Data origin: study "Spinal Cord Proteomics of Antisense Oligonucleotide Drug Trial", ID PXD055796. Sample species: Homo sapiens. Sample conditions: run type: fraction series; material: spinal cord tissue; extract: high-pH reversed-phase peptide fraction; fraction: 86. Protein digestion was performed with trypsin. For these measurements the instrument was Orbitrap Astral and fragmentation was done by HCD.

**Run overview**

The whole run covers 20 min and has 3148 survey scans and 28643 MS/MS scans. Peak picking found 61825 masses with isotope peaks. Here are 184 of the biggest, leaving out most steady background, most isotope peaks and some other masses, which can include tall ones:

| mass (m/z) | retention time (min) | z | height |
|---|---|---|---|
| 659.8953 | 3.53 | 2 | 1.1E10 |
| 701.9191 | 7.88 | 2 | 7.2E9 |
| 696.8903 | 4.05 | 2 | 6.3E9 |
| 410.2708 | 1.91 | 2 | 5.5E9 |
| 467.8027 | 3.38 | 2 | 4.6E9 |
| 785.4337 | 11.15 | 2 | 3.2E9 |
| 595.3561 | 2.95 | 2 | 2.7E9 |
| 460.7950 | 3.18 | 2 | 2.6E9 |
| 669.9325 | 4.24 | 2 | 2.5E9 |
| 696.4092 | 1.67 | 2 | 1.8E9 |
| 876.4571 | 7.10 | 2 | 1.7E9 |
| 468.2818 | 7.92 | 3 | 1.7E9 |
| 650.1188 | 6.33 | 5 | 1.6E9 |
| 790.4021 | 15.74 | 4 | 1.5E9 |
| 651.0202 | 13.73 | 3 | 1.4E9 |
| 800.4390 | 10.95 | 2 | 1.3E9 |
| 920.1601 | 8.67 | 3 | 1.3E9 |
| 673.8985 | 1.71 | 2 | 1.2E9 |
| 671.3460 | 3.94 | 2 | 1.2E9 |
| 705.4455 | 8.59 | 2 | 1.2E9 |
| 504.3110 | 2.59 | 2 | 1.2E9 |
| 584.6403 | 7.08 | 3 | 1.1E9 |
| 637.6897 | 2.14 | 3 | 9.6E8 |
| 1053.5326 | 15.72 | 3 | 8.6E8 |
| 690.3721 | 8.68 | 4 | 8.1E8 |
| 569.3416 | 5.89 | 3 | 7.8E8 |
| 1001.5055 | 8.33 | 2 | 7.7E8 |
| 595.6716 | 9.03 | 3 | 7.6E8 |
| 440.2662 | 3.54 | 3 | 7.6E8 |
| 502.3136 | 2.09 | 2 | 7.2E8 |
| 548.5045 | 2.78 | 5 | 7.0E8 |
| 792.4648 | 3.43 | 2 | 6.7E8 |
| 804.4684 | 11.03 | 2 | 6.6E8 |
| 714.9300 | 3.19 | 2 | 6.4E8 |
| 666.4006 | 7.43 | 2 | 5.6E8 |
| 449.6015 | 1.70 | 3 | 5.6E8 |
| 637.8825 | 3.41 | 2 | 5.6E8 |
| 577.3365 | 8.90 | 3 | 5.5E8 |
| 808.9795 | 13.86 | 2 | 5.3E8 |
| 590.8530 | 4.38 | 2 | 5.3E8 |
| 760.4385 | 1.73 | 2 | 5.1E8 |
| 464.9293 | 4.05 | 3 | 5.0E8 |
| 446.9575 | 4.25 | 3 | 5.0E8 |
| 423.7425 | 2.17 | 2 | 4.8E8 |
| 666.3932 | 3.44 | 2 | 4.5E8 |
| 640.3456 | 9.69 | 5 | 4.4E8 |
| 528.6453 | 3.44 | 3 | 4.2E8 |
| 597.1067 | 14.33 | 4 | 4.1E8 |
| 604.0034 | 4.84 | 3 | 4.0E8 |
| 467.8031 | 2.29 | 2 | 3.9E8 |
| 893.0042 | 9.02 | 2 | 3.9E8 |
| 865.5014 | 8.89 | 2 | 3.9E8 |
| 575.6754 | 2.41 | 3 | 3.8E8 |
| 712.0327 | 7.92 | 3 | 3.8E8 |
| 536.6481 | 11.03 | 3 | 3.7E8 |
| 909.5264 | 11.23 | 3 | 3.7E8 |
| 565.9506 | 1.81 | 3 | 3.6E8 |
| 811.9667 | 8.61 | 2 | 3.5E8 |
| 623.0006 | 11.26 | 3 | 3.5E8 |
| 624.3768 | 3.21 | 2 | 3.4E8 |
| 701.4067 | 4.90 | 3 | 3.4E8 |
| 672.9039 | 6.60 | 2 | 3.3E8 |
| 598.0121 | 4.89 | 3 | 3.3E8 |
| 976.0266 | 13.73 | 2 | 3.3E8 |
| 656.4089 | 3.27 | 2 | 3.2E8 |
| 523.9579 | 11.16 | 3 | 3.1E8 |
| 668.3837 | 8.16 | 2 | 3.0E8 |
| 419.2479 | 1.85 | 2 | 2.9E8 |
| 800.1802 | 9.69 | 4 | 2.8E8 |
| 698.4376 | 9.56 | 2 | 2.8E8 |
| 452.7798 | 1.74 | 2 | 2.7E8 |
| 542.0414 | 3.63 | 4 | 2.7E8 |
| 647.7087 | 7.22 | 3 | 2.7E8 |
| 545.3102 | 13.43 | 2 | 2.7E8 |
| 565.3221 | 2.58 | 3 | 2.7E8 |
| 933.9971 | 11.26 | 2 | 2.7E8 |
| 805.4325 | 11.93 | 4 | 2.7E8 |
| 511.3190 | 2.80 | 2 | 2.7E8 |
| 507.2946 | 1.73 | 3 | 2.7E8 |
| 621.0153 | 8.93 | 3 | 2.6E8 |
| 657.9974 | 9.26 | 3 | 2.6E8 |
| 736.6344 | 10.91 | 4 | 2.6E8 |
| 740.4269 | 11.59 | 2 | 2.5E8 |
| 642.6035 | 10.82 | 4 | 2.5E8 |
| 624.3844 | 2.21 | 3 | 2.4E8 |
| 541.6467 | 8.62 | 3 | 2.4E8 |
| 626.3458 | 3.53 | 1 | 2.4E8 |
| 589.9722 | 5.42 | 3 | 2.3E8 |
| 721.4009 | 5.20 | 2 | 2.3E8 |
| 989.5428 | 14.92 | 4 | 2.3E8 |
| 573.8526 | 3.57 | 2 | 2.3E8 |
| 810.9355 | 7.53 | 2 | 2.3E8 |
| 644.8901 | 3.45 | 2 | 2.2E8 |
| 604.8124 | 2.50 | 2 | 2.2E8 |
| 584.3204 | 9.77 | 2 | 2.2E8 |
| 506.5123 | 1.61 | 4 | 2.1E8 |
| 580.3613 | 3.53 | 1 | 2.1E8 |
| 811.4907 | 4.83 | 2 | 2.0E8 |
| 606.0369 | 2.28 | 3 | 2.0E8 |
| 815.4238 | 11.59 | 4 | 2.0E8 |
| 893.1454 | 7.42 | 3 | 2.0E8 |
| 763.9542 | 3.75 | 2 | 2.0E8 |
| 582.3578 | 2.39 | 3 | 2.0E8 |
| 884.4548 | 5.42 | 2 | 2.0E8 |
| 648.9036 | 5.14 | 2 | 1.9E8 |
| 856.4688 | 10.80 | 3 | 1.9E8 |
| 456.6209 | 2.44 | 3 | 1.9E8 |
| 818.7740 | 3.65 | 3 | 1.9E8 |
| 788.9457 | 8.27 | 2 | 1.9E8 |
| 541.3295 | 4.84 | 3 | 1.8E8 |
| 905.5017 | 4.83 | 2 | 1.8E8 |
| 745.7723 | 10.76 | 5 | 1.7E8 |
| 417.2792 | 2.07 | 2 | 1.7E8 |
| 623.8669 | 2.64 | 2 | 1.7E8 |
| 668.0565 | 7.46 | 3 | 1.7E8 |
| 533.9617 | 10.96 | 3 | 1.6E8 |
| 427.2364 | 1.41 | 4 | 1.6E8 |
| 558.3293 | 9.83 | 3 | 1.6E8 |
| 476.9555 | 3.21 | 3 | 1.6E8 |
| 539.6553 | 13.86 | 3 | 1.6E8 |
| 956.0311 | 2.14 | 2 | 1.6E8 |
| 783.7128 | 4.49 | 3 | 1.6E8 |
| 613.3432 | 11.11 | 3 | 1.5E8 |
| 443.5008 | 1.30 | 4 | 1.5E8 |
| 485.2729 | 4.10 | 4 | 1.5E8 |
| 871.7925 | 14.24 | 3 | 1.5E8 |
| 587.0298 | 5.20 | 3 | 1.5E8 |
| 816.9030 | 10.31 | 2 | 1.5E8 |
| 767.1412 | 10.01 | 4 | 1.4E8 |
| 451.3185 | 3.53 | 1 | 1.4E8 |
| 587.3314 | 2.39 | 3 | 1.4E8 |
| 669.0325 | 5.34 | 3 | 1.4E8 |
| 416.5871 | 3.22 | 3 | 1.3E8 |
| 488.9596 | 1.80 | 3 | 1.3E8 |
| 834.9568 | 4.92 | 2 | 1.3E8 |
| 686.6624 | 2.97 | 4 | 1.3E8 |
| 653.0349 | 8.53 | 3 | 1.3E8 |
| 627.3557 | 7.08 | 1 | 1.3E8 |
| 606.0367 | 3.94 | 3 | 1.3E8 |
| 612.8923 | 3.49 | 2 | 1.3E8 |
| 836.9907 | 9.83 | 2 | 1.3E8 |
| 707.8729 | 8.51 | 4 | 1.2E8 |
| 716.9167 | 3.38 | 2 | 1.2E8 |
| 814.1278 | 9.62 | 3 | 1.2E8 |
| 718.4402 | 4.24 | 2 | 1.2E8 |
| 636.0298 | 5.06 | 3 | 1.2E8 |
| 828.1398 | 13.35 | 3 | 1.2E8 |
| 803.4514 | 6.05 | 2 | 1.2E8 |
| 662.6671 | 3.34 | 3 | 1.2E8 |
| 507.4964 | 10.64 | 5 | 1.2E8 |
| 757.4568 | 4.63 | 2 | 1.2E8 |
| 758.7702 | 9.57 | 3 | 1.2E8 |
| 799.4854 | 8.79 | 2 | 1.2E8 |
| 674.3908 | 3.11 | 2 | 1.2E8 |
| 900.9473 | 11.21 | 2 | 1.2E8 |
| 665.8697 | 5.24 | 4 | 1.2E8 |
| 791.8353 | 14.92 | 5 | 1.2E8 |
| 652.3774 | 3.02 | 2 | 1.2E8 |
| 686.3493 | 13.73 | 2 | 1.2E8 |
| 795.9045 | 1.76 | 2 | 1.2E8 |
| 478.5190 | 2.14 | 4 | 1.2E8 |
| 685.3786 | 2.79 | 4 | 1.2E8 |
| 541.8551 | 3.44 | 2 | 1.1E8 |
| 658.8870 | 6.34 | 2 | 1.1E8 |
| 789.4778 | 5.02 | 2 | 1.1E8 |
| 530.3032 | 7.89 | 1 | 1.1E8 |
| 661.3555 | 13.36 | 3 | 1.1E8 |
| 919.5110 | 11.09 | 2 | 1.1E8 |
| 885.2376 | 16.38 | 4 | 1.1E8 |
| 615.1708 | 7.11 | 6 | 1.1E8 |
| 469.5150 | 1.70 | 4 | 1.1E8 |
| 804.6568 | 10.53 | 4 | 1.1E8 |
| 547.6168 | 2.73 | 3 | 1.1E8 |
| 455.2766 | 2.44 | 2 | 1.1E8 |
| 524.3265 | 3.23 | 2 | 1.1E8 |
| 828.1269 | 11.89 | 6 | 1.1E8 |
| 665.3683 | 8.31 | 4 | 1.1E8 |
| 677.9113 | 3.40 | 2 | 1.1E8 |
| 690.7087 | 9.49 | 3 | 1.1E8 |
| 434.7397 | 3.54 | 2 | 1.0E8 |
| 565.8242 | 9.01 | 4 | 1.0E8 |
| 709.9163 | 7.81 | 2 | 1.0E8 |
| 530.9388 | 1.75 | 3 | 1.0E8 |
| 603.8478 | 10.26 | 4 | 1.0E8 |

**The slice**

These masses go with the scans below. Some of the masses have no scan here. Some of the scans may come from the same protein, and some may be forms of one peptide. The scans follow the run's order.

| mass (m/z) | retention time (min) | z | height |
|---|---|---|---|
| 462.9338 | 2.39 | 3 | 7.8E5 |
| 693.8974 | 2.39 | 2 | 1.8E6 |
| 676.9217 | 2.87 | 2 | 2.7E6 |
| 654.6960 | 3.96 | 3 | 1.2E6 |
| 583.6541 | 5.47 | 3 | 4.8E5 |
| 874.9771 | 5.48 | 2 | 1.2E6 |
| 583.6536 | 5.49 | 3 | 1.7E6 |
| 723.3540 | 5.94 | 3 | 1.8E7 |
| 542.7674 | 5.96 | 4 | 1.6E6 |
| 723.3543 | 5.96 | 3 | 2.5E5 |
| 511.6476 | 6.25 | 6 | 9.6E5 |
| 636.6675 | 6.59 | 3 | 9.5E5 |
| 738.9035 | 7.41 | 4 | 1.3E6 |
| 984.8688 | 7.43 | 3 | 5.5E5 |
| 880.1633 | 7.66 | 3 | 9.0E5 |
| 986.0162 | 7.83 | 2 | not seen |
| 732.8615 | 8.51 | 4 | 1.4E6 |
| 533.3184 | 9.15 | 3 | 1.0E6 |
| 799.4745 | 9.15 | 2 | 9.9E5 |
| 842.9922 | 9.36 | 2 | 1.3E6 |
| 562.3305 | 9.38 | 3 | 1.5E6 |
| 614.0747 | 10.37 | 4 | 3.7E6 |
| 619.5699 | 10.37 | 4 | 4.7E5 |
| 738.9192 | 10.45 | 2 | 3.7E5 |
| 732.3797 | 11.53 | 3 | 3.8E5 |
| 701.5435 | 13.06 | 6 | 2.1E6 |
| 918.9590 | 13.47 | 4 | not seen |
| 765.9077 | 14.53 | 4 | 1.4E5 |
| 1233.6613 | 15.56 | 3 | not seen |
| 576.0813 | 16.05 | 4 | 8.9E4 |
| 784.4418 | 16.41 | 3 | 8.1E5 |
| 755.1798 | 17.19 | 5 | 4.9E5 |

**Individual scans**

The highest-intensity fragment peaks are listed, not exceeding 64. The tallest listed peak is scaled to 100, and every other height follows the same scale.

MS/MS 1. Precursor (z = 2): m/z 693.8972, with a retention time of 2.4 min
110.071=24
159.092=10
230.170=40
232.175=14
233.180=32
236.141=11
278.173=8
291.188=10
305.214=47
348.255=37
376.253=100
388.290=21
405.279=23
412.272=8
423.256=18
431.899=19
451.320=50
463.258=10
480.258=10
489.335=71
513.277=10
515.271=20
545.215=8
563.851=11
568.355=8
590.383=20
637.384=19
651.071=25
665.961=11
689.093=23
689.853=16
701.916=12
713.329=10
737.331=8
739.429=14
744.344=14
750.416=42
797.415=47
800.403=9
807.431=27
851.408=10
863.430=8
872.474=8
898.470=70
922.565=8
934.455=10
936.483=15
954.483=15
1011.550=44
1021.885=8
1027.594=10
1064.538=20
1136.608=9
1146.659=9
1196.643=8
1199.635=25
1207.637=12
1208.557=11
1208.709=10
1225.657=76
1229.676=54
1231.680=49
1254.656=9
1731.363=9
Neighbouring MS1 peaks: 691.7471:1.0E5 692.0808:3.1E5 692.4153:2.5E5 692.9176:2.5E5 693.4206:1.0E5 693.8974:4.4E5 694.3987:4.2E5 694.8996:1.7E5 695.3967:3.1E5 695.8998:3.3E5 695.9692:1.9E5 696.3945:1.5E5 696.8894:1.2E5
Candidate peptides:
1. (+304.21)-AITC(+57.02)GEK(+304.21) | very strong
Source protein: Protein KIBRA (WWC1, Q8IX03)
Marked peaks:
b_1 376.253
b_2 489.335
y_5 898.470
y_1 451.320
whole tag 305.214
y_4 797.415
y_6 1011.550
b_4 750.416
a_1 348.255
b_5 807.431
b_3 590.383
y_3 637.384
b_6 936.483

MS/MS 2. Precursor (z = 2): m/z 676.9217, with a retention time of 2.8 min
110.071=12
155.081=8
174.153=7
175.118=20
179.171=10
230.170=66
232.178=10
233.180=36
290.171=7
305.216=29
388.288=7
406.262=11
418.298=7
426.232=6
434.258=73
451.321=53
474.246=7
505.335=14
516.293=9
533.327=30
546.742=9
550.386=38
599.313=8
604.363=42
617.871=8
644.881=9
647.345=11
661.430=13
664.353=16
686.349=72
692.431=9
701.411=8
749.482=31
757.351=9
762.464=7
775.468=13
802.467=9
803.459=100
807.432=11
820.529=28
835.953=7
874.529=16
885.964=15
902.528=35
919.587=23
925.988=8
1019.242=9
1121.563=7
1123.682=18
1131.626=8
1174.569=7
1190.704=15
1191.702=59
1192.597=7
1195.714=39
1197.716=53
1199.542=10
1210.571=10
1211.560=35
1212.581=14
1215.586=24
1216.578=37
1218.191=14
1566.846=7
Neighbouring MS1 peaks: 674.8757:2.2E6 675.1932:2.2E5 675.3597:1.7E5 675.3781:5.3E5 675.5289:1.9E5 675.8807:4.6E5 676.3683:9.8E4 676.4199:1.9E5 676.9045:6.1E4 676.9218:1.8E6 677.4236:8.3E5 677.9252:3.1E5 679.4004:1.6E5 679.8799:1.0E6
Candidate peptides:
1. (+304.21)-EVAAQVK(+304.21) | strong
Source protein: Parkinson disease protein 7 (PARK7, Q99497)
Marked peaks:
b_5 803.459
b_1 434.258
y_1 451.321
b_3 604.363
y_2 550.386
b_6 902.528
y_4 749.482
b_2 533.327
whole tag 305.216
y_5 820.529
y_6 919.587
a_6 874.529
a_2 505.335
a_5 775.468
a_1 406.262

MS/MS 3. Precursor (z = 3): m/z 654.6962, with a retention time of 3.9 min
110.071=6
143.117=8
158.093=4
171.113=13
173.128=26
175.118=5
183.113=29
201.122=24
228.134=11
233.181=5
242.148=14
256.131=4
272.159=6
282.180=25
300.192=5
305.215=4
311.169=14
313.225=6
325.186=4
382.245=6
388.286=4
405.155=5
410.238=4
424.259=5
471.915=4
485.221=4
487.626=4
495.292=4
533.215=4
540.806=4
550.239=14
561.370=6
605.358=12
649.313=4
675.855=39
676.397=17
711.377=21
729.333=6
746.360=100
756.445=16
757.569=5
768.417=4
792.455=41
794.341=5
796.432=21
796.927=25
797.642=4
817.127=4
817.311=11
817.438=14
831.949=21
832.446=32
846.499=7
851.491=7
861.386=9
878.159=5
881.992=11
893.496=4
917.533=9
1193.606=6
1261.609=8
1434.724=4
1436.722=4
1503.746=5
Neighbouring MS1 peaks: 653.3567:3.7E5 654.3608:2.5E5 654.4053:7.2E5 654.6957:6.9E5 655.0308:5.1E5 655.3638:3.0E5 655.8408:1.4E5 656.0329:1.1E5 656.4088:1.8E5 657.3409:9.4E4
Candidate peptides:
1. VTVAGLAGK(+304.21)DPVQC(+57.02)SR | very strong
Source protein: Parkinson disease protein 7 (PARK7, Q99497)
Marked peaks:
y_6 746.360
y_9(2+) 675.855
y_13(2+) iso1 832.446
b_2-18 183.113
a_2 173.128
y_12(2+) iso1 796.927
b_3-18 282.180
b_2 201.122
y_13(2+) 831.949
y_10(2+) 711.377
y_12(2+) 796.432
int. AGK(+304.21)D 676.397
int. AGL 242.148
y_4 550.239
int. VA 171.113
int. GK(+304.21)D 605.358
int. VQ 228.134
y_7 861.386
int. VA-28 143.117
y_6-17 729.333
int. TVA 272.159
int. AGK(+304.21) 561.370
y_1 175.118
b_3 300.192
y_3-17 405.155
y_4-17 533.215
y_5 649.313
b_5-18 410.238
int. PVQ 325.186
whole tag 305.215
y_1-17 158.093

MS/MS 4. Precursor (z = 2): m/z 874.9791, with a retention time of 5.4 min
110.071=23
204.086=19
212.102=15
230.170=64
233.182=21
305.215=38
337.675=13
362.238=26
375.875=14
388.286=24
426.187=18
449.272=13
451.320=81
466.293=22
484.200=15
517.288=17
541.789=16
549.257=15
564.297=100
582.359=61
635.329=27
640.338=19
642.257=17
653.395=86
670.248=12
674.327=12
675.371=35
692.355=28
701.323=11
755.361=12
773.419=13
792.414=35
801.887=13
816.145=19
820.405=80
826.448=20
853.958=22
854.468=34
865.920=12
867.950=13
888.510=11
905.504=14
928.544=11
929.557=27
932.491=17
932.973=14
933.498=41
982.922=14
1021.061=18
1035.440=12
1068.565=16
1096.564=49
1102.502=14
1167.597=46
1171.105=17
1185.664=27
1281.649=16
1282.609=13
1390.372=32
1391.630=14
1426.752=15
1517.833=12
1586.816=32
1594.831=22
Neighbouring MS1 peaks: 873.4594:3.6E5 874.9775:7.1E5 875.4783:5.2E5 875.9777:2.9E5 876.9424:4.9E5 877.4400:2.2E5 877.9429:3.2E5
Candidate peptides:
1. (+304.21)-GSDAGQLYAMK(+304.21) | very strong
Source protein: Ribosomal protein S6 kinase alpha-2 (RPS6KA2, Q15349)
Marked peaks:
b_3 564.297
y_3 653.395
y_1 451.320
b_6 820.405
y_2 582.359
b_8 1096.564
b_9 1167.597
b_7 933.498
whole tag 305.215
a_6 792.414
b_5 692.355
b_4 635.329
y_5 929.557
y_8 1185.664
b_1 362.238
a_8 1068.565
a_7 905.504
b_2 449.272

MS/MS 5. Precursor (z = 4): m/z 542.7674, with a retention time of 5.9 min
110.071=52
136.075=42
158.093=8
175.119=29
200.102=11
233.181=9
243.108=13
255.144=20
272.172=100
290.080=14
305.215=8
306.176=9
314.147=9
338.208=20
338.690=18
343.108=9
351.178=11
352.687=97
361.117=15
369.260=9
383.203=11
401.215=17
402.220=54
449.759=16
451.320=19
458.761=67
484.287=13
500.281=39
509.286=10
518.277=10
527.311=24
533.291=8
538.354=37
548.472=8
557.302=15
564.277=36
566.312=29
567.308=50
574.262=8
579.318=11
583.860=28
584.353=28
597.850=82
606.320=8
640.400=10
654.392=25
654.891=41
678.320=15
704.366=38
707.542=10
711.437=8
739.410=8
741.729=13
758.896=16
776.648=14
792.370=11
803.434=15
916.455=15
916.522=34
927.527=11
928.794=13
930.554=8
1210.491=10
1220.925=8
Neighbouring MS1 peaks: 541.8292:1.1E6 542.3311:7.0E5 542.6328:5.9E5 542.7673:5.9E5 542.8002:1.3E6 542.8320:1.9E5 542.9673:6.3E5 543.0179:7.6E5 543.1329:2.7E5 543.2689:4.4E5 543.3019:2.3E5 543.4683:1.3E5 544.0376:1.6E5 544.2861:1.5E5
Candidate peptides:
1. (+304.21)-FDHVITNMNNNYEPR | very strong
Source protein: Complement C1q subcomponent subunit B (C1QB, P02746)
Marked peaks:
y_2 272.172
b_3(2+) 352.687
b_5(2+) 458.761
b_4(2+) 402.220
immonium H 110.071
b_2 567.308
immonium Y 136.075
b_6-18(2+) 500.281
b_3 704.366
y_4 564.277
b_5 916.522
b_7(2+) 566.312
y_1 175.119
y_2-17 255.144
y_3 401.215
b_5-18(2+) 449.759
y_5 678.320
b_4 803.434
b_7-18(2+) 557.302
y_3-18 383.203
y_6 792.370
b_6(2+) 509.286
whole tag 305.215
y_1-17 158.093

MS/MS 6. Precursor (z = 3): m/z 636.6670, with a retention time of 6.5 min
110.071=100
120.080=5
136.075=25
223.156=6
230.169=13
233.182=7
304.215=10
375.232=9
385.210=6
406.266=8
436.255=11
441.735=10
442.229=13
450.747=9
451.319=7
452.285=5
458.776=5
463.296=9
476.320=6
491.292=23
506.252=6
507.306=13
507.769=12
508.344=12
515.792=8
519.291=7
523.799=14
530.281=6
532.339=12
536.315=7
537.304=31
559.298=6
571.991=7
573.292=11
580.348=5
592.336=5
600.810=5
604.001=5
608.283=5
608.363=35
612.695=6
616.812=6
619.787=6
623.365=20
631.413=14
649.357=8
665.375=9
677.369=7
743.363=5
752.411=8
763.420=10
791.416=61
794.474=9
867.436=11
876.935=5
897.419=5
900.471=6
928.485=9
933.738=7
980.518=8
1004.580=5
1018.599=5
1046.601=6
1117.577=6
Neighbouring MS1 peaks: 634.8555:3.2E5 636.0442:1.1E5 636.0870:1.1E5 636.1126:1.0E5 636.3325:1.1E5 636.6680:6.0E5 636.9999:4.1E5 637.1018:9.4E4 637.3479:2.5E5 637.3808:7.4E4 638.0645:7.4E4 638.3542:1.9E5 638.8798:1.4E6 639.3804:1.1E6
Candidate peptides:
1. (+304.21)-WWNHIDEDGK(+304.21) | very strong
Source protein: Golgi apparatus membrane protein TVP23 homolog B (TVP23B, Q9NYZ1) (or a close relative)
Marked peaks:
immonium H 110.071
b_3 791.416
b_1 491.292
y_3 623.365
y_2 508.344
y_5 867.436
a_3 763.420
a_1 463.296
b_4 928.485
y_4 752.411
y_6 980.518
y_1 451.319
b_2 677.369
y_7(2+) 559.298
y_7 1117.577

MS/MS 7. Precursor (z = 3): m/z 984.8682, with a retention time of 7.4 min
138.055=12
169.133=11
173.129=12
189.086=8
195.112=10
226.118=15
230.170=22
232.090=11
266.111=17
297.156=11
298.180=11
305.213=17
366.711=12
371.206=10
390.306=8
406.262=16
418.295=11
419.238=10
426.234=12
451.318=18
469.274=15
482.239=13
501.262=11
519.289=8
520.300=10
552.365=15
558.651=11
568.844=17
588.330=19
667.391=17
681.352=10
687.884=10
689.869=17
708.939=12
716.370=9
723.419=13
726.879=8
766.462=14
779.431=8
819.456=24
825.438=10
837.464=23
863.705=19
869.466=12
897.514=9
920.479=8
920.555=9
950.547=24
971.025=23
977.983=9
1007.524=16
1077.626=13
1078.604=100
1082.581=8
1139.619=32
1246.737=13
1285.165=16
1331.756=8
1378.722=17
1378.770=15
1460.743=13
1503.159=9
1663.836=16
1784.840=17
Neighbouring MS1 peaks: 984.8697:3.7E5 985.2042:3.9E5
Candidate peptides:
1. (+304.21)-TVTSGSIQPVTQAPQAGQMVDTK(+304.21) | very strong
Source protein: Rab11 family-interacting protein 5 (RAB11FIP5, Q9BXF6)
Marked peaks:
b_8 1078.604
b_7 950.547
b_6-18 819.456
b_6 837.464
y_1 451.318
whole tag 305.213
y_3 667.391
y_10 1378.722
y_10(2+) 689.869
b_1 406.262
y_2 552.365
y_4 766.462
int. SIQP 426.234
int. SGS 232.090
int. QAP 297.156
y_10-17(2+) 681.352
y_7 1082.581

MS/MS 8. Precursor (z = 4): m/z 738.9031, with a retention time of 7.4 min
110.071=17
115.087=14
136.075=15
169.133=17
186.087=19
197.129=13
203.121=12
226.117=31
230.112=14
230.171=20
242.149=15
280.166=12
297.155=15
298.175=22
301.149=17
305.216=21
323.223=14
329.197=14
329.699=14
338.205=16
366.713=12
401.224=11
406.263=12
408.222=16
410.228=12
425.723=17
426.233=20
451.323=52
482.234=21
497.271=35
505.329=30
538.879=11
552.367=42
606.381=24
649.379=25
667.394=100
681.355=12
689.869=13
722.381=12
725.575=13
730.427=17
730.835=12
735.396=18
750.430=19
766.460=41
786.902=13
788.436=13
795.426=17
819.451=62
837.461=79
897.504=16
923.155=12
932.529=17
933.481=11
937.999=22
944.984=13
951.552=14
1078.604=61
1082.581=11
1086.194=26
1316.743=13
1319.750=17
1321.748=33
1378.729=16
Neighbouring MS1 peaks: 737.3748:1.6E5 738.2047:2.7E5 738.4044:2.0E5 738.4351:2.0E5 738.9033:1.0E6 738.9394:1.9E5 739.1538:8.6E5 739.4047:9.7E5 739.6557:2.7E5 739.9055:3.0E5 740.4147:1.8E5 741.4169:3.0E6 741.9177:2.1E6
Same neutral mass as scan 7, in a different charge state and at about the same time. Shared peaks include scan 7's b_8, y_1, y_2, y_3, y_4, y_7, y_10 and y_10(2+).
Candidate peptides:
1. (+304.21)-TVTSGSIQPVTQAPQAGQMVDTK(+304.21) | very strong
Source protein: Rab11 family-interacting protein 5 (RAB11FIP5, Q9BXF6)
Marked peaks:
y_3 667.394
b_6 837.461
b_6-18 819.451
b_8 1078.604
y_1 451.323
y_2 552.367
y_4 766.460
int. PVTQA 497.271
int. QP 226.117
b_2 505.329
y_3-18 649.379
b_3 606.381
int. PVT 298.175
y_15(2+) 937.999
int. PQAGQ 482.234
whole tag 305.216
int. SIQP 426.233
b_5 750.430
int. GQ 186.087
int. TQA 301.149
b_7-18 932.529
int. PV-28 169.133
y_5 897.504
y_10 1378.729
int. IQ 242.149
int. QAP 297.155
int. TQ 230.112
y_10(2+) 689.869
int. PV 197.129
int. PVT-18 280.166
b_1 406.263
y_10-17(2+) 681.355
y_7 1082.581

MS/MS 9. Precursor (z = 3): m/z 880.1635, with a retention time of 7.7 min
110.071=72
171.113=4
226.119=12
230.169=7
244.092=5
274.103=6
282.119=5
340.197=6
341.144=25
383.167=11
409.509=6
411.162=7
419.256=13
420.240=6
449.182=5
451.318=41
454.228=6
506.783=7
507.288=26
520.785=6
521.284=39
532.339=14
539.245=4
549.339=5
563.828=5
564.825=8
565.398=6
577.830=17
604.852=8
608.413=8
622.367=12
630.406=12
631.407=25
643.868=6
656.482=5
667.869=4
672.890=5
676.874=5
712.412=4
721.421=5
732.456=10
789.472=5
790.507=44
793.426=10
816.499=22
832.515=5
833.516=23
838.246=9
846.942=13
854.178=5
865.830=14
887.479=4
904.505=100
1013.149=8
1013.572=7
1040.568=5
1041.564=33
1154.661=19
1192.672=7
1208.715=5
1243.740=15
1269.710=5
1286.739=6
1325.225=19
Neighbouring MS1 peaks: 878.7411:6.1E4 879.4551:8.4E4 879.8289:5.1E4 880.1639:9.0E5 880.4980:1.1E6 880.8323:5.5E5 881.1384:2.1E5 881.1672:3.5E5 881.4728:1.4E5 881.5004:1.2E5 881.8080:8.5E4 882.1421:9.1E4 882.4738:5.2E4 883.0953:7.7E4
Candidate peptides:
1. (+304.21)-NLVTGDHIPTPQDLPQR(+0.98)K(+304.21) | strong
Source protein: Alpha-endosulfine (ENSA, O43768)
Marked peaks:
b_6 904.505
immonium H 110.071
y_1 451.318
b_7(2+) 521.284
b_7 1041.564
b_3 631.407
int. PQD 341.144
y_4 833.516
y_4-17 816.499
b_8 1154.661
b_8(2+) 577.830
b_2 532.339
b_13(2+) 846.942
b_1 419.256
int. PQ 226.119
b_4 732.456
y_2 608.413
a_7 1013.572
int. TGDH 411.162
y_8 1286.739
int. PQDL 454.228
y_8(2+) 643.868
int. TGD 274.103
b_10(2+) 676.874
b_5 789.472
y_8-17 1269.710
int. QD 244.092
b_6-17 887.479
b_10-18(2+) 667.869
int. PTPQD 539.245

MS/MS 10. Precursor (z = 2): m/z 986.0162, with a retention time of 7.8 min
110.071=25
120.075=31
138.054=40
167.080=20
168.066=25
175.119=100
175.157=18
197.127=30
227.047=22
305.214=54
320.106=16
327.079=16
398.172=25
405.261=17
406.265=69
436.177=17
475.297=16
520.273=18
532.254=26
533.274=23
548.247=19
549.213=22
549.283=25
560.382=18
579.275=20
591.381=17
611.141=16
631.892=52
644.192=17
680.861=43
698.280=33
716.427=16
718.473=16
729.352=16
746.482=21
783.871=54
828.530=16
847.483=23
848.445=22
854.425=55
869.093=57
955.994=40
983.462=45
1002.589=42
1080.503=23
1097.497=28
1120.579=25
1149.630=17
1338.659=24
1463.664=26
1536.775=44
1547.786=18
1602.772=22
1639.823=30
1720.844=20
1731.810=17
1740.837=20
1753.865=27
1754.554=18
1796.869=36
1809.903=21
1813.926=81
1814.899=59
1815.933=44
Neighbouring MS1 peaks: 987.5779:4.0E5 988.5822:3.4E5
Candidate peptides:
1. (+304.21)-TINLQNEGFTC(+57.02)TIR | very strong
Source protein: Teneurin-4 (TENM4, Q6N022)
Marked peaks:
y_1 175.119
b_1 406.265
y_7 854.425
whole tag 305.214
y_8 983.462
y_9 1097.497
y_4-17 532.254
y_4 549.283
y_11 1338.659
y_9-17 1080.503
b_4 746.482
y_13-18 1547.786

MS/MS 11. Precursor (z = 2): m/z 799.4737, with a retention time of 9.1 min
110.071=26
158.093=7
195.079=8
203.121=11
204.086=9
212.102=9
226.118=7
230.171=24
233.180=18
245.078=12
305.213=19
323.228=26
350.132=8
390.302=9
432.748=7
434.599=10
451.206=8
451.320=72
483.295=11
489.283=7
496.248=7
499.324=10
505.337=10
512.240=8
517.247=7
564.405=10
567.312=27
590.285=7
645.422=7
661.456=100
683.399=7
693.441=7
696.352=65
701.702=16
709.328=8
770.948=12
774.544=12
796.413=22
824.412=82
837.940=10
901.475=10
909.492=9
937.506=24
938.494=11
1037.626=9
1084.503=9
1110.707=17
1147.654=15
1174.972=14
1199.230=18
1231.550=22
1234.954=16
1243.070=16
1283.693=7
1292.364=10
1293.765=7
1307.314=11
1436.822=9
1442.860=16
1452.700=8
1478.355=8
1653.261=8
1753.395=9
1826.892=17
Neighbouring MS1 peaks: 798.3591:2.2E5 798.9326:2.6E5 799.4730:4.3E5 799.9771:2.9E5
Candidate peptides:
1. (+304.21)-FDEQLPIK(+304.21) | very strong
Source protein: Neurofibromin (NF1, P21359)
Marked peaks:
y_3 661.456
b_4 824.412
y_1 451.320
b_3 696.352
b_2 567.312
b_5 937.506
a_4 796.413
whole tag 305.213
b_7 1147.654
y_4 774.544
y_2 564.405

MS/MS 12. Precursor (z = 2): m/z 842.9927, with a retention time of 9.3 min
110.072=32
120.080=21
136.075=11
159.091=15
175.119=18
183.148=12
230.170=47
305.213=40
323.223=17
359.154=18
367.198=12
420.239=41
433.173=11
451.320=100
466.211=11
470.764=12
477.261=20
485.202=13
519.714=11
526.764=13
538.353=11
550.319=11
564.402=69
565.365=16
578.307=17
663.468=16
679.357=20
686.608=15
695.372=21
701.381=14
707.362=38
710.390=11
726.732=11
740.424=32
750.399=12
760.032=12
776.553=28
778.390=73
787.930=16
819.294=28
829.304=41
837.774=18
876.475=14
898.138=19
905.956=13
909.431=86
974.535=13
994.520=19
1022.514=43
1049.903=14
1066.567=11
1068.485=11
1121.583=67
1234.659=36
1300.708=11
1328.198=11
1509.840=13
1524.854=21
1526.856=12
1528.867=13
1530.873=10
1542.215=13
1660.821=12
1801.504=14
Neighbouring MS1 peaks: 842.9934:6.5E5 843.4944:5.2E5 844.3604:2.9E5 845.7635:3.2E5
Candidate peptides:
1. (+304.21)-DGTEAMLVLK(+304.21) | very strong
Source protein: GPI-anchor transamidase component PIGU (PIGU, Q9H490)
Marked peaks:
y_1 451.320
b_6 909.431
b_5 778.390
y_2 564.402
b_8 1121.583
b_7 1022.514
b_1 420.239
whole tag 305.213
b_4 707.362
b_9 1234.659
y_4 776.553
b_2 477.261
a_4 679.357
a_7 994.520
int. GTEA 359.154
b_3 578.307
y_3 663.468
a_3 550.319
int. TEAM 433.173

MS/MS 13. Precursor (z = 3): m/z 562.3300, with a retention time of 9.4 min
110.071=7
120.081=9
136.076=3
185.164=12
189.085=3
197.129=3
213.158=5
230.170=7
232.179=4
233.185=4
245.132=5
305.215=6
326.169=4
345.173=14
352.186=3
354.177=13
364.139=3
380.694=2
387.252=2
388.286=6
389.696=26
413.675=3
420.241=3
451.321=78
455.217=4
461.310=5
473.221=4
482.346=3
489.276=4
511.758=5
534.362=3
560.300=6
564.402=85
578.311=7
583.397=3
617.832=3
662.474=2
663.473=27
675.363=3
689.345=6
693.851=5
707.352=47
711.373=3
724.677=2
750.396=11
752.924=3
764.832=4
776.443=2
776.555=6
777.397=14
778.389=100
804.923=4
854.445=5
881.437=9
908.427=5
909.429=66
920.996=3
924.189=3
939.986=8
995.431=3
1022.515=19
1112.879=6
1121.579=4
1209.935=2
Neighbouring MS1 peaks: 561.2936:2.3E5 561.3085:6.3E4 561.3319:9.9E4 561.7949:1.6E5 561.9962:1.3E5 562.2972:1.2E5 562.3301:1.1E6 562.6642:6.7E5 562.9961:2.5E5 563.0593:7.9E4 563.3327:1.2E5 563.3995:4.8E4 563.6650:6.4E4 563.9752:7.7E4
Same neutral mass as scan 12, in a different charge state and at about the same time. Shared peaks include scan 12's b_5, b_6, b_7, b_8, y_1, y_2, y_3 and y_4.
Candidate peptides:
1. (+304.21)-DGTEAMLVLK(+304.21) | very strong
Source protein: GPI-anchor transamidase component PIGU (PIGU, Q9H490)
Marked peaks:
b_5 778.389
y_2 564.402
y_1 451.321
b_6 909.429
b_4 707.352
y_3 663.473
b_7 1022.515
int. LV-28 185.164
a_5 750.396
a_6 881.437
b_3 578.311
whole tag 305.215
y_4 776.555
b_4-18 689.345
b_3-18 560.300
int. ML 245.132
int. LV 213.158
b_8 1121.579
b_1 420.241

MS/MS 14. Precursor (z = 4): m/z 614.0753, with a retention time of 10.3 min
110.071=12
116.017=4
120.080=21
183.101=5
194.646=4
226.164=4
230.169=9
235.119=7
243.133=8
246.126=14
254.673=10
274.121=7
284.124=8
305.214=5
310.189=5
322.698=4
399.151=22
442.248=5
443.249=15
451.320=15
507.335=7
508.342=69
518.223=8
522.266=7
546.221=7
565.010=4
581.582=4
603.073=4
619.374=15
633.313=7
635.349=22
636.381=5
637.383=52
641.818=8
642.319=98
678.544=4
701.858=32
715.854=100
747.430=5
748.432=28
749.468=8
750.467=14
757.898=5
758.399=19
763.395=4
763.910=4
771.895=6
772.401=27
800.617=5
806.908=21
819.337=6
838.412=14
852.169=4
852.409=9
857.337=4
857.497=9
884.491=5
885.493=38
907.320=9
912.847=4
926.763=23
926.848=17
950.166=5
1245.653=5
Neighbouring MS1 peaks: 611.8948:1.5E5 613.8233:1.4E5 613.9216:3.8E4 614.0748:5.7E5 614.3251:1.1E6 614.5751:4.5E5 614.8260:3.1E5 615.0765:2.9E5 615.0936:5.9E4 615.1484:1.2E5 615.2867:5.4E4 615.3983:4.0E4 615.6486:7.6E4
Candidate peptides:
1. (+304.21)-C(+57.02)GILHPGEDFLC(+57.02)LEGK(+304.21) | weak
2. (+304.21)-C(+57.02)GIIHPGEDFLC(+57.02)LEGK(+304.21) | weak
Mass alone cannot separate the I and L versions.
Source protein: Plasma membrane calcium-transporting ATPase 2 (ATP2B2, Q01814) (or a close relative)
Marked peaks for the first candidate:
b_10(2+) 715.854
b_9(2+) 642.319
y_2 508.342
y_3 637.383
b_5 885.493
b_4 748.432
b_11(2+) 772.401
int. PGED 399.151
b_3 635.349
immonium F 120.080
b_5(2+) 443.249
y_1 451.320
y_3-18 619.374
int. LC(+57.02)-28 246.126
y_4 750.467
immonium H 110.071
y_2(2+) 254.673
b_12(2+) 852.409
a_5 857.497
int. PGE 284.124
int. LE 243.133
int. LC(+57.02) 274.121
b_2 522.266
int. HP 235.119
int. PGEDF 546.221
b_9-18(2+) 633.313
y_3-18(2+) 310.189
whole tag 305.214
y_1(2+) 226.164
b_11-18(2+) 763.395

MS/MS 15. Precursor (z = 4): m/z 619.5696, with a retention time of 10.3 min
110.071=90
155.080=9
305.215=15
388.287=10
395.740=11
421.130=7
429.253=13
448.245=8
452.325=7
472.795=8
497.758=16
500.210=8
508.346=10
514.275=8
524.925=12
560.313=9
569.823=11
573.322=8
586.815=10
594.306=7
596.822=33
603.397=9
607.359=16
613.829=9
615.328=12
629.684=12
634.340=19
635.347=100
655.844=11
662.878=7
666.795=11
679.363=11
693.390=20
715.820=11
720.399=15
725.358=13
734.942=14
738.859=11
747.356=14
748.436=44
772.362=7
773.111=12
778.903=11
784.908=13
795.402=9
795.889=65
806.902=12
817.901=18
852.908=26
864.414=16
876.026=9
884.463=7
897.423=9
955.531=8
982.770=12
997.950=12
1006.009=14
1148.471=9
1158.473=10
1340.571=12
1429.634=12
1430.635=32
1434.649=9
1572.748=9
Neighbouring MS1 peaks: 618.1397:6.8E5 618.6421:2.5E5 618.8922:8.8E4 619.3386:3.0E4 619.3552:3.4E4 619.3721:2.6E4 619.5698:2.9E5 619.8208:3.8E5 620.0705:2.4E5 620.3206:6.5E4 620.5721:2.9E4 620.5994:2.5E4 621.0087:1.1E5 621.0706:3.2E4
Candidate peptides:
1. (+304.21)-C(+57.02)GIIHPGEDFLC(+57.02)LEGK(+304.21) with a sodium ion in place of a proton (+21.982 Da); the site is not settled | very weak
2. (+304.21)-C(+57.02)GILHPGEDFLC(+57.02)LEGK(+304.21), carrying a sodium ion in place of a proton (+21.982 Da) at an undetermined site | very weak
Mass alone cannot separate the I and L versions.
Source protein: Plasma membrane calcium-transporting ATPase 2 (ATP2B2, Q01814) (or a close relative), if the peptide is right
Marked peaks for the first candidate:
b_3 635.347
immonium H 110.071
y_11(2+) 795.889
b_4 748.436
y_7(2+) 596.822
a_3 607.359
y_12(2+) 864.414
whole tag 305.215
y_10(2+) 747.356
y_15(2+) 1006.009
y_10-17(2+) 738.859
y_2 508.346
y_11-18 1572.748
int. PG 155.080
y_6-18(2+) 514.275

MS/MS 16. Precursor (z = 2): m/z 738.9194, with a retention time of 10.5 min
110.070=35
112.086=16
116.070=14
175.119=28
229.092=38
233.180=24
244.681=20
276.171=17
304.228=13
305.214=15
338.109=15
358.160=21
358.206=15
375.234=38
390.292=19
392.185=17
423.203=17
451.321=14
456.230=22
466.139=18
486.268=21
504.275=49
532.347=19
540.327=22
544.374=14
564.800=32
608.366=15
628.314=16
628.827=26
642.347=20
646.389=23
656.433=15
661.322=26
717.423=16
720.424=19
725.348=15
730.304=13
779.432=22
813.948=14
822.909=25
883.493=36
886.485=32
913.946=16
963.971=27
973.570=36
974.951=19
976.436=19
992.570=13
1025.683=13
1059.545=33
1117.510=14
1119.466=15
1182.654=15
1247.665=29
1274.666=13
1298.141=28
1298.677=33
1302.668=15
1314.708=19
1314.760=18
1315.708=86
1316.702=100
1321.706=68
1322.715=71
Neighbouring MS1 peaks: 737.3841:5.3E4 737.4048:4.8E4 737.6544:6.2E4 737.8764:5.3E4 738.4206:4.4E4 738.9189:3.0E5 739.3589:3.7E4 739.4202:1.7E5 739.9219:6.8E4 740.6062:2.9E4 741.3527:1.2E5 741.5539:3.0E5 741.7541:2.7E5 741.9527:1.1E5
Candidate peptides:
1. (+304.21)-LNNVLDELSR | very strong
Source protein: Protein unc-13 homolog A (UNC13A, Q9UPW8)
Marked peaks:
y_4 504.275
y_3 375.234
b_6 973.570
y_9 1059.545
y_1 175.119
b_3 646.389
y_4-18 486.268
b_2 532.347
immonium R-17 112.086
y_3-17 358.206
whole tag 305.214

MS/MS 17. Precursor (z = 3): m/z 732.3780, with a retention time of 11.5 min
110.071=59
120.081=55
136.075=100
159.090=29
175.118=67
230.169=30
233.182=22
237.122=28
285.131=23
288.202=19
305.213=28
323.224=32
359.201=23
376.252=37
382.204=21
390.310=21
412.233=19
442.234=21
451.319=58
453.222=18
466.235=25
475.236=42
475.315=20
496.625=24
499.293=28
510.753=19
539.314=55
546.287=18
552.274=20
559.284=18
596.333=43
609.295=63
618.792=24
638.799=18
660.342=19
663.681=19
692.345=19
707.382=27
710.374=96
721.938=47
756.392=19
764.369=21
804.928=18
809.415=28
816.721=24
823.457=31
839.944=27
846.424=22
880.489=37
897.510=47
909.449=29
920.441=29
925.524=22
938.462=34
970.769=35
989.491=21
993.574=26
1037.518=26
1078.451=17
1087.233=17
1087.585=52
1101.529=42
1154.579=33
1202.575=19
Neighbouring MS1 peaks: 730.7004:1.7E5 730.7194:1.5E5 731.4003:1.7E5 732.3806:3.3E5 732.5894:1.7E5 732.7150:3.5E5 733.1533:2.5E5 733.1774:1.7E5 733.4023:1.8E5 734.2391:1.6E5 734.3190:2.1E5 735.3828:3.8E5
Candidate peptides:
1. (+304.21)-AYGNLGLTYESLGTFER | very strong
Source protein: Tetratricopeptide repeat protein 28 (TTC28, Q96AY4)
Marked peaks:
immonium Y 136.075
b_4 710.374
y_1 175.118
y_5 609.295
immonium F 120.081
b_2 539.314
b_3 596.333
y_9 1101.529
b_1 376.252
b_6 880.489
y_8 938.462
b_5 823.457
y_8-18 920.441
y_7 809.415
whole tag 305.213
b_7 993.574
y_4 552.274
y_10 1202.575

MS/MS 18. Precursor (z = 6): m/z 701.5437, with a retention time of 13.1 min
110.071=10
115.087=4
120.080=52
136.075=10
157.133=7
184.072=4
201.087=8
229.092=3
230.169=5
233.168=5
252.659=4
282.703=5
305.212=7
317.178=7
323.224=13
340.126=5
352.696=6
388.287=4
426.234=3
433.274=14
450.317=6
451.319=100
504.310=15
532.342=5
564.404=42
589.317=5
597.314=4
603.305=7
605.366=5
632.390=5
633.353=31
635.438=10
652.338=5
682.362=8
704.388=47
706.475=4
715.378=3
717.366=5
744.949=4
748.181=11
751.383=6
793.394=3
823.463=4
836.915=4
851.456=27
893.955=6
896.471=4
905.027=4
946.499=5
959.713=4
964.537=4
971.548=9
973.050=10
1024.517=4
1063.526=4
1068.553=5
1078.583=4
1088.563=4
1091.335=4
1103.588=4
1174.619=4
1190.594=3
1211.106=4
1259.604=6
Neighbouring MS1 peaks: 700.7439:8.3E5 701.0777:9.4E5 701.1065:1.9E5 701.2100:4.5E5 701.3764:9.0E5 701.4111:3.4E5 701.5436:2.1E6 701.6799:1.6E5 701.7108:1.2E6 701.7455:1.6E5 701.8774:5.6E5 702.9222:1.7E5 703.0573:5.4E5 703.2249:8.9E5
Candidate peptides:
1. (+304.21)-AQEADAGPAPWAASSAAAC(+57.02)ELVLTTMHRSLIGVDK(+304.21) isolated at M+1 | weak
Source protein: Rab11 family-interacting protein 5 (RAB11FIP5, Q9BXF6), if the peptide is right
Marked peaks:
y_1 451.319
b_4 704.388
b_3 633.353
b_2 504.310
immonium H 110.071
whole tag 305.212
a_3 605.366

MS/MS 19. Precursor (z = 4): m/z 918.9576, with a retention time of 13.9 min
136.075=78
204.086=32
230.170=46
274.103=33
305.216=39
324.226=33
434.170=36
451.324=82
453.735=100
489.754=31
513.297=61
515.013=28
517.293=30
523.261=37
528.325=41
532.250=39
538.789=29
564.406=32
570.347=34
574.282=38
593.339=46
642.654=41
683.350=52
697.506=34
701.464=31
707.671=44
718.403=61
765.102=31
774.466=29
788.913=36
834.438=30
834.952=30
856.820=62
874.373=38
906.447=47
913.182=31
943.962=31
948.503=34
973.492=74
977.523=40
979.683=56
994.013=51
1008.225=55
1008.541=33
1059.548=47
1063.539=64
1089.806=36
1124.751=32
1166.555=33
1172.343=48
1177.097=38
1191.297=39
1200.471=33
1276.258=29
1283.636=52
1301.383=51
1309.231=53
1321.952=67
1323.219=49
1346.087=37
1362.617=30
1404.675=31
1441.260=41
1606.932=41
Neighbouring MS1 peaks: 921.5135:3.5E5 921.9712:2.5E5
Candidate peptides:
1. (+304.21)-ELGNMGAVYIAMGDFENAVQC(+57.02)HEQHLK(+304.21) isolated at M+3 | weak
Source protein: Tetratricopeptide repeat protein 28 (TTC28, Q96AY4), if the peptide is right
Marked peaks:
y_1 451.324
immonium Y 136.075
b_4 718.403
y_8-18(2+) 683.350
b_8-17 1059.548
b_7 977.523
whole tag 305.216
y_2 564.406
y_3 701.464
y_11(2+) 834.438

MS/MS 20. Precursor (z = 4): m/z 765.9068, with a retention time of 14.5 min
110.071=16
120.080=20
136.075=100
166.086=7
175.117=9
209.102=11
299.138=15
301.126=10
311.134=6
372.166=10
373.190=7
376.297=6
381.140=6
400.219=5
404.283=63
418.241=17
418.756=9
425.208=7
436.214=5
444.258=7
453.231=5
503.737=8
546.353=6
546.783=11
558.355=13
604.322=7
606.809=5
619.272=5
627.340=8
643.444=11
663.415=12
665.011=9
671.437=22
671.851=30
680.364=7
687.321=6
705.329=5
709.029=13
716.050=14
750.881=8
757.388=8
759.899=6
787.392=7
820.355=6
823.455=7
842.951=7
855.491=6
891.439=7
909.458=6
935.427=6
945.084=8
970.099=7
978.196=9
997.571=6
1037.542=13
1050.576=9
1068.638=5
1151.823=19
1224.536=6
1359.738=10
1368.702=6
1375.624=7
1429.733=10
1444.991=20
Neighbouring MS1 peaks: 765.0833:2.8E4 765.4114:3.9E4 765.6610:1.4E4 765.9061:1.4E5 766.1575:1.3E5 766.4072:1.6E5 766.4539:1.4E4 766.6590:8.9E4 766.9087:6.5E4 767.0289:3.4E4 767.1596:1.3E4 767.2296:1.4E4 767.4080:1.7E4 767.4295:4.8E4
Candidate peptides:
1. (+304.21)-VPGLYYFVYHASHTANLC(+57.02)VLLYR | very strong
Source protein: Complement C1q subcomponent subunit C (C1QC, P02747)
Marked peaks:
immonium Y 136.075
b_1 404.283
y_11-17(2+) 671.851
b_4 671.437
immonium F 120.080
immonium H 110.071
b_3 558.355
b_16(3+) 709.029
y_5 663.415
a_4 643.444
int. HA 209.102
int. YHA 372.166
y_11 1359.738
y_12-17 1429.733
y_8 1050.576
y_1 175.117
y_13-17(2+) 750.881
y_6 823.455
int. LC(+57.02)V 373.190
y_11(2+) 680.364
b_6 997.571
y_15(2+) 909.458
int. TANL 400.219

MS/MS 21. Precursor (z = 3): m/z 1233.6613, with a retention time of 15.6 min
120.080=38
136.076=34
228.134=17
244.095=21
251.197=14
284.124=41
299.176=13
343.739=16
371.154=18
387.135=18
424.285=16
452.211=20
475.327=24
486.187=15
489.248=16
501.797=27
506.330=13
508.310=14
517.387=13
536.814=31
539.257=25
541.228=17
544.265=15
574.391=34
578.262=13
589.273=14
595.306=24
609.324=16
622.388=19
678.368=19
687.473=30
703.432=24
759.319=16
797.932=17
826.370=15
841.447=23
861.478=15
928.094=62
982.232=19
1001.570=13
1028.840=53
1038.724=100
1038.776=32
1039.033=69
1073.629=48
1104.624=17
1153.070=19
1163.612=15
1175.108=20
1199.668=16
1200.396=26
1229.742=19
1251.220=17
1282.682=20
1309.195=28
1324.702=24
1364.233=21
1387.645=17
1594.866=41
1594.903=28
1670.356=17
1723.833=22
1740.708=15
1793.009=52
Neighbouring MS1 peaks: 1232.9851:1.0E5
Candidate peptides:
1. (+304.21)-VAVIADEAYSPADSVLPTPVAEHSLELMLLSR isolated at M+1 | weak
Source protein: FERM domain-containing protein 5 (FRMD5, Q7Z6J6), if the peptide is right
Marked peaks:
b_8 1073.629
y_14 1594.866
b_3 574.391
immonium Y 136.076
b_4 687.473
b_2 475.327
y_14(2+) 797.932
y_7 861.478

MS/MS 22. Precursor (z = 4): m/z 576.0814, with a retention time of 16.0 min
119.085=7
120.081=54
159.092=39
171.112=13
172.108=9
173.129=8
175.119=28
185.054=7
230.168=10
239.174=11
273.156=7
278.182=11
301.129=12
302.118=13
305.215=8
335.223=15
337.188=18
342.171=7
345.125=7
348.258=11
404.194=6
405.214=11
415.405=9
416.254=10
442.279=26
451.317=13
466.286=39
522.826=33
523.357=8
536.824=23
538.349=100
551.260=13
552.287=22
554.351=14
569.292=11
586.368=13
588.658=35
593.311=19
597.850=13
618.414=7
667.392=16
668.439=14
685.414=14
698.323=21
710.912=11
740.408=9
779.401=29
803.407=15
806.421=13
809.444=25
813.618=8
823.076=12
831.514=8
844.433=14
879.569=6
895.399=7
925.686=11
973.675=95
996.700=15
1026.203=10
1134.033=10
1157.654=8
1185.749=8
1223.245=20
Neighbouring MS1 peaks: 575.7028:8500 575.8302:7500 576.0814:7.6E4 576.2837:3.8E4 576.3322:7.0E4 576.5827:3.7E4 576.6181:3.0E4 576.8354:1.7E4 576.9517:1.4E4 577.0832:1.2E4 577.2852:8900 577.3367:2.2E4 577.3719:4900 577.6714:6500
Candidate peptides:
1. (+304.21)-HLLYQLLWNMFSK(+304.21) | very strong
Source protein: Neurofibromin (NF1, P21359)
Marked peaks:
y_2 538.349
immonium F 120.081
immonium W 159.092
b_1 442.279
b_6(2+) 536.824
b_3 668.439
y_3 685.414
y_1 451.317
b_2(2+) 278.182
int. LYQ 405.214
b_4(2+) 416.254
b_7 1185.749
b_4 831.514
whole tag 305.215

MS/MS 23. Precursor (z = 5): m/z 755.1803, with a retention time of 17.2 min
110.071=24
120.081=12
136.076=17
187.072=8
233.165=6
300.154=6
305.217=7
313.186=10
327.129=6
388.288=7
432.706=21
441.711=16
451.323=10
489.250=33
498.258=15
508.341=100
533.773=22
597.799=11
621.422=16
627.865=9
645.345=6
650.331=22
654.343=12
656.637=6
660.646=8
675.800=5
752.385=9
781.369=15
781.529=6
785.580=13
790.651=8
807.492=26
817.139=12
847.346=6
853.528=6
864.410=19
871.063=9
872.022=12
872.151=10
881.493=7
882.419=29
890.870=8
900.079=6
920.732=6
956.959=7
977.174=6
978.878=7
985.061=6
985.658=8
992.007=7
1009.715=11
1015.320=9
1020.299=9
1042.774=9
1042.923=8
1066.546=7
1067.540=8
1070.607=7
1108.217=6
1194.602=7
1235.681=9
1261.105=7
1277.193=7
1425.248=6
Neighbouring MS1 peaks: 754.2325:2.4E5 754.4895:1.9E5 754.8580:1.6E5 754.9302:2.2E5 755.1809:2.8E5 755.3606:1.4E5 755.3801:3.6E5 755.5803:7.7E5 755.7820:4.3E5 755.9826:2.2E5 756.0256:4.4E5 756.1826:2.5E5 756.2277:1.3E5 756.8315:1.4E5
Candidate peptides:
1. (+304.21)-SEEMTLAQLFLQSEAAYC(+57.02)C(+57.02)VSELGELGK(+304.21) | strong
Source protein: V-type proton ATPase 116 kDa subunit a 1 (ATP6V0A1, Q93050)
Marked peaks:
y_2 508.341
b_5 882.419
y_5 807.492
b_3 650.331
b_5-18 864.410
immonium Y 136.076
y_3 621.422
b_4 781.369
immonium F 120.081
y_1 451.323
int. LAQ 313.186
b_7 iso1 1067.540
whole tag 305.217
b_8 1194.602
b_7 1066.546
int. ELG 300.154

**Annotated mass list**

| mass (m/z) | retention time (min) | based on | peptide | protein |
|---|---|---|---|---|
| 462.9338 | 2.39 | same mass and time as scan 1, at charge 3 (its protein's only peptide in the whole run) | (+304.21)-AITC(+57.02)GEK(+304.21) | WWC1 (rests on one peptide) |
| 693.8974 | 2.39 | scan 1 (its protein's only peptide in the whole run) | (+304.21)-AITC(+57.02)GEK(+304.21) | WWC1 (rests on one peptide) |
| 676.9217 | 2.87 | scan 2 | (+304.21)-EVAAQVK(+304.21) | PARK7 |
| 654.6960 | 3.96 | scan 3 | VTVAGLAGK(+304.21)DPVQC(+57.02)SR | PARK7 |
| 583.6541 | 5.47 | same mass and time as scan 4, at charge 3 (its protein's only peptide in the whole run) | (+304.21)-GSDAGQLYAMK(+304.21) | RPS6KA2 (rests on one peptide) |
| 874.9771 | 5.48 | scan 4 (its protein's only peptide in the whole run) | (+304.21)-GSDAGQLYAMK(+304.21) | RPS6KA2 (rests on one peptide) |
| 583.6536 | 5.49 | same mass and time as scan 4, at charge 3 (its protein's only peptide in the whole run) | (+304.21)-GSDAGQLYAMK(+304.21) | RPS6KA2 (rests on one peptide) |
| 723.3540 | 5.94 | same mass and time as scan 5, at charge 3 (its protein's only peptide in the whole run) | (+304.21)-FDHVITNMNNNYEPR | C1QB (rests on one peptide) |
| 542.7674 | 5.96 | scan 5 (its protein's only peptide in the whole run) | (+304.21)-FDHVITNMNNNYEPR | C1QB (rests on one peptide) |
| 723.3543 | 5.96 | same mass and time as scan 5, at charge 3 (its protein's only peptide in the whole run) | (+304.21)-FDHVITNMNNNYEPR | C1QB (rests on one peptide) |
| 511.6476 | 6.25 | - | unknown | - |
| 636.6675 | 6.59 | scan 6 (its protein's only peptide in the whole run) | (+304.21)-WWNHIDEDGK(+304.21) | TVP23B (or a close relative) (rests on one peptide) |
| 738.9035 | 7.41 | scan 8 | (+304.21)-TVTSGSIQPVTQAPQAGQMVDTK(+304.21) | RAB11FIP5 |
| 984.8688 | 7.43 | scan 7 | (+304.21)-TVTSGSIQPVTQAPQAGQMVDTK(+304.21) | RAB11FIP5 |
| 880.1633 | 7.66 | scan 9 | (+304.21)-NLVTGDHIPTPQDLPQR(+0.98)K(+304.21) | ENSA |
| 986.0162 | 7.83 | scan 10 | (+304.21)-TINLQNEGFTC(+57.02)TIR | TENM4 |
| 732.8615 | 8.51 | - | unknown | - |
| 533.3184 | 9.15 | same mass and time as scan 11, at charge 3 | (+304.21)-FDEQLPIK(+304.21) | NF1 |
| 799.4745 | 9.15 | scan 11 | (+304.21)-FDEQLPIK(+304.21) | NF1 |
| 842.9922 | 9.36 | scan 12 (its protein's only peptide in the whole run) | (+304.21)-DGTEAMLVLK(+304.21) | PIGU (rests on one peptide) |
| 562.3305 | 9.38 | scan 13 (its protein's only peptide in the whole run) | (+304.21)-DGTEAMLVLK(+304.21) | PIGU (rests on one peptide) |
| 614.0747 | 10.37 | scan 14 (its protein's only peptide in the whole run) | (+304.21)-C(+57.02)GILHPGEDFLC(+57.02)LEGK(+304.21) (I or L uncertain) | ATP2B2 (or a close relative) (rests on one peptide) |
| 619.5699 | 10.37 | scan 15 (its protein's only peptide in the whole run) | (+304.21)-C(+57.02)GIIHPGEDFLC(+57.02)LEGK(+304.21), carrying a sodium ion in place of a proton (+21.982 Da) at an undetermined site (only a guess) | ATP2B2 (or a close relative), if the peptide is right (rests on one peptide) |
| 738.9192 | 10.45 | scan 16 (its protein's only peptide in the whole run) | (+304.21)-LNNVLDELSR | UNC13A (rests on one peptide) |
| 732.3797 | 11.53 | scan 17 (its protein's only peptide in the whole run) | (+304.21)-AYGNLGLTYESLGTFER | TTC28 (rests on one peptide) |
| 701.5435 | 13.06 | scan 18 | (+304.21)-AQEADAGPAPWAASSAAAC(+57.02)ELVLTTMHRSLIGVDK(+304.21) isolated at M+1 (uncertain) | RAB11FIP5, if the peptide is right |
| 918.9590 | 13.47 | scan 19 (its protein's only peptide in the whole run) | (+304.21)-ELGNMGAVYIAMGDFENAVQC(+57.02)HEQHLK(+304.21) isolated at M+3 (uncertain) | TTC28, if the peptide is right (rests on one peptide) |
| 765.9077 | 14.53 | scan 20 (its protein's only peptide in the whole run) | (+304.21)-VPGLYYFVYHASHTANLC(+57.02)VLLYR | C1QC (rests on one peptide) |
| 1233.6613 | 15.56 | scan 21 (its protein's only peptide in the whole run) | (+304.21)-VAVIADEAYSPADSVLPTPVAEHSLELMLLSR isolated at M+1 (uncertain) | FRMD5, if the peptide is right (rests on one peptide) |
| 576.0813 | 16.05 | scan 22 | (+304.21)-HLLYQLLWNMFSK(+304.21) | NF1 |
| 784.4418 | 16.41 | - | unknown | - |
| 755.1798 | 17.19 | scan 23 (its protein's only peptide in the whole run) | (+304.21)-SEEMTLAQLFLQSEAAYC(+57.02)C(+57.02)VSELGELGK(+304.21) | ATP6V0A1 (rests on one peptide) |

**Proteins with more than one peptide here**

- Scans 2 and 3: 2 peptides of Parkinson disease protein 7 (PARK7, Q99497). These scans cover residues 33-48 and 176-182 of its 189 residues.
- Scans 11 and 22: 2 peptides of Neurofibromin (NF1, P21359). These scans cover residues 17-24 and 1251-1263 of its 2839 residues.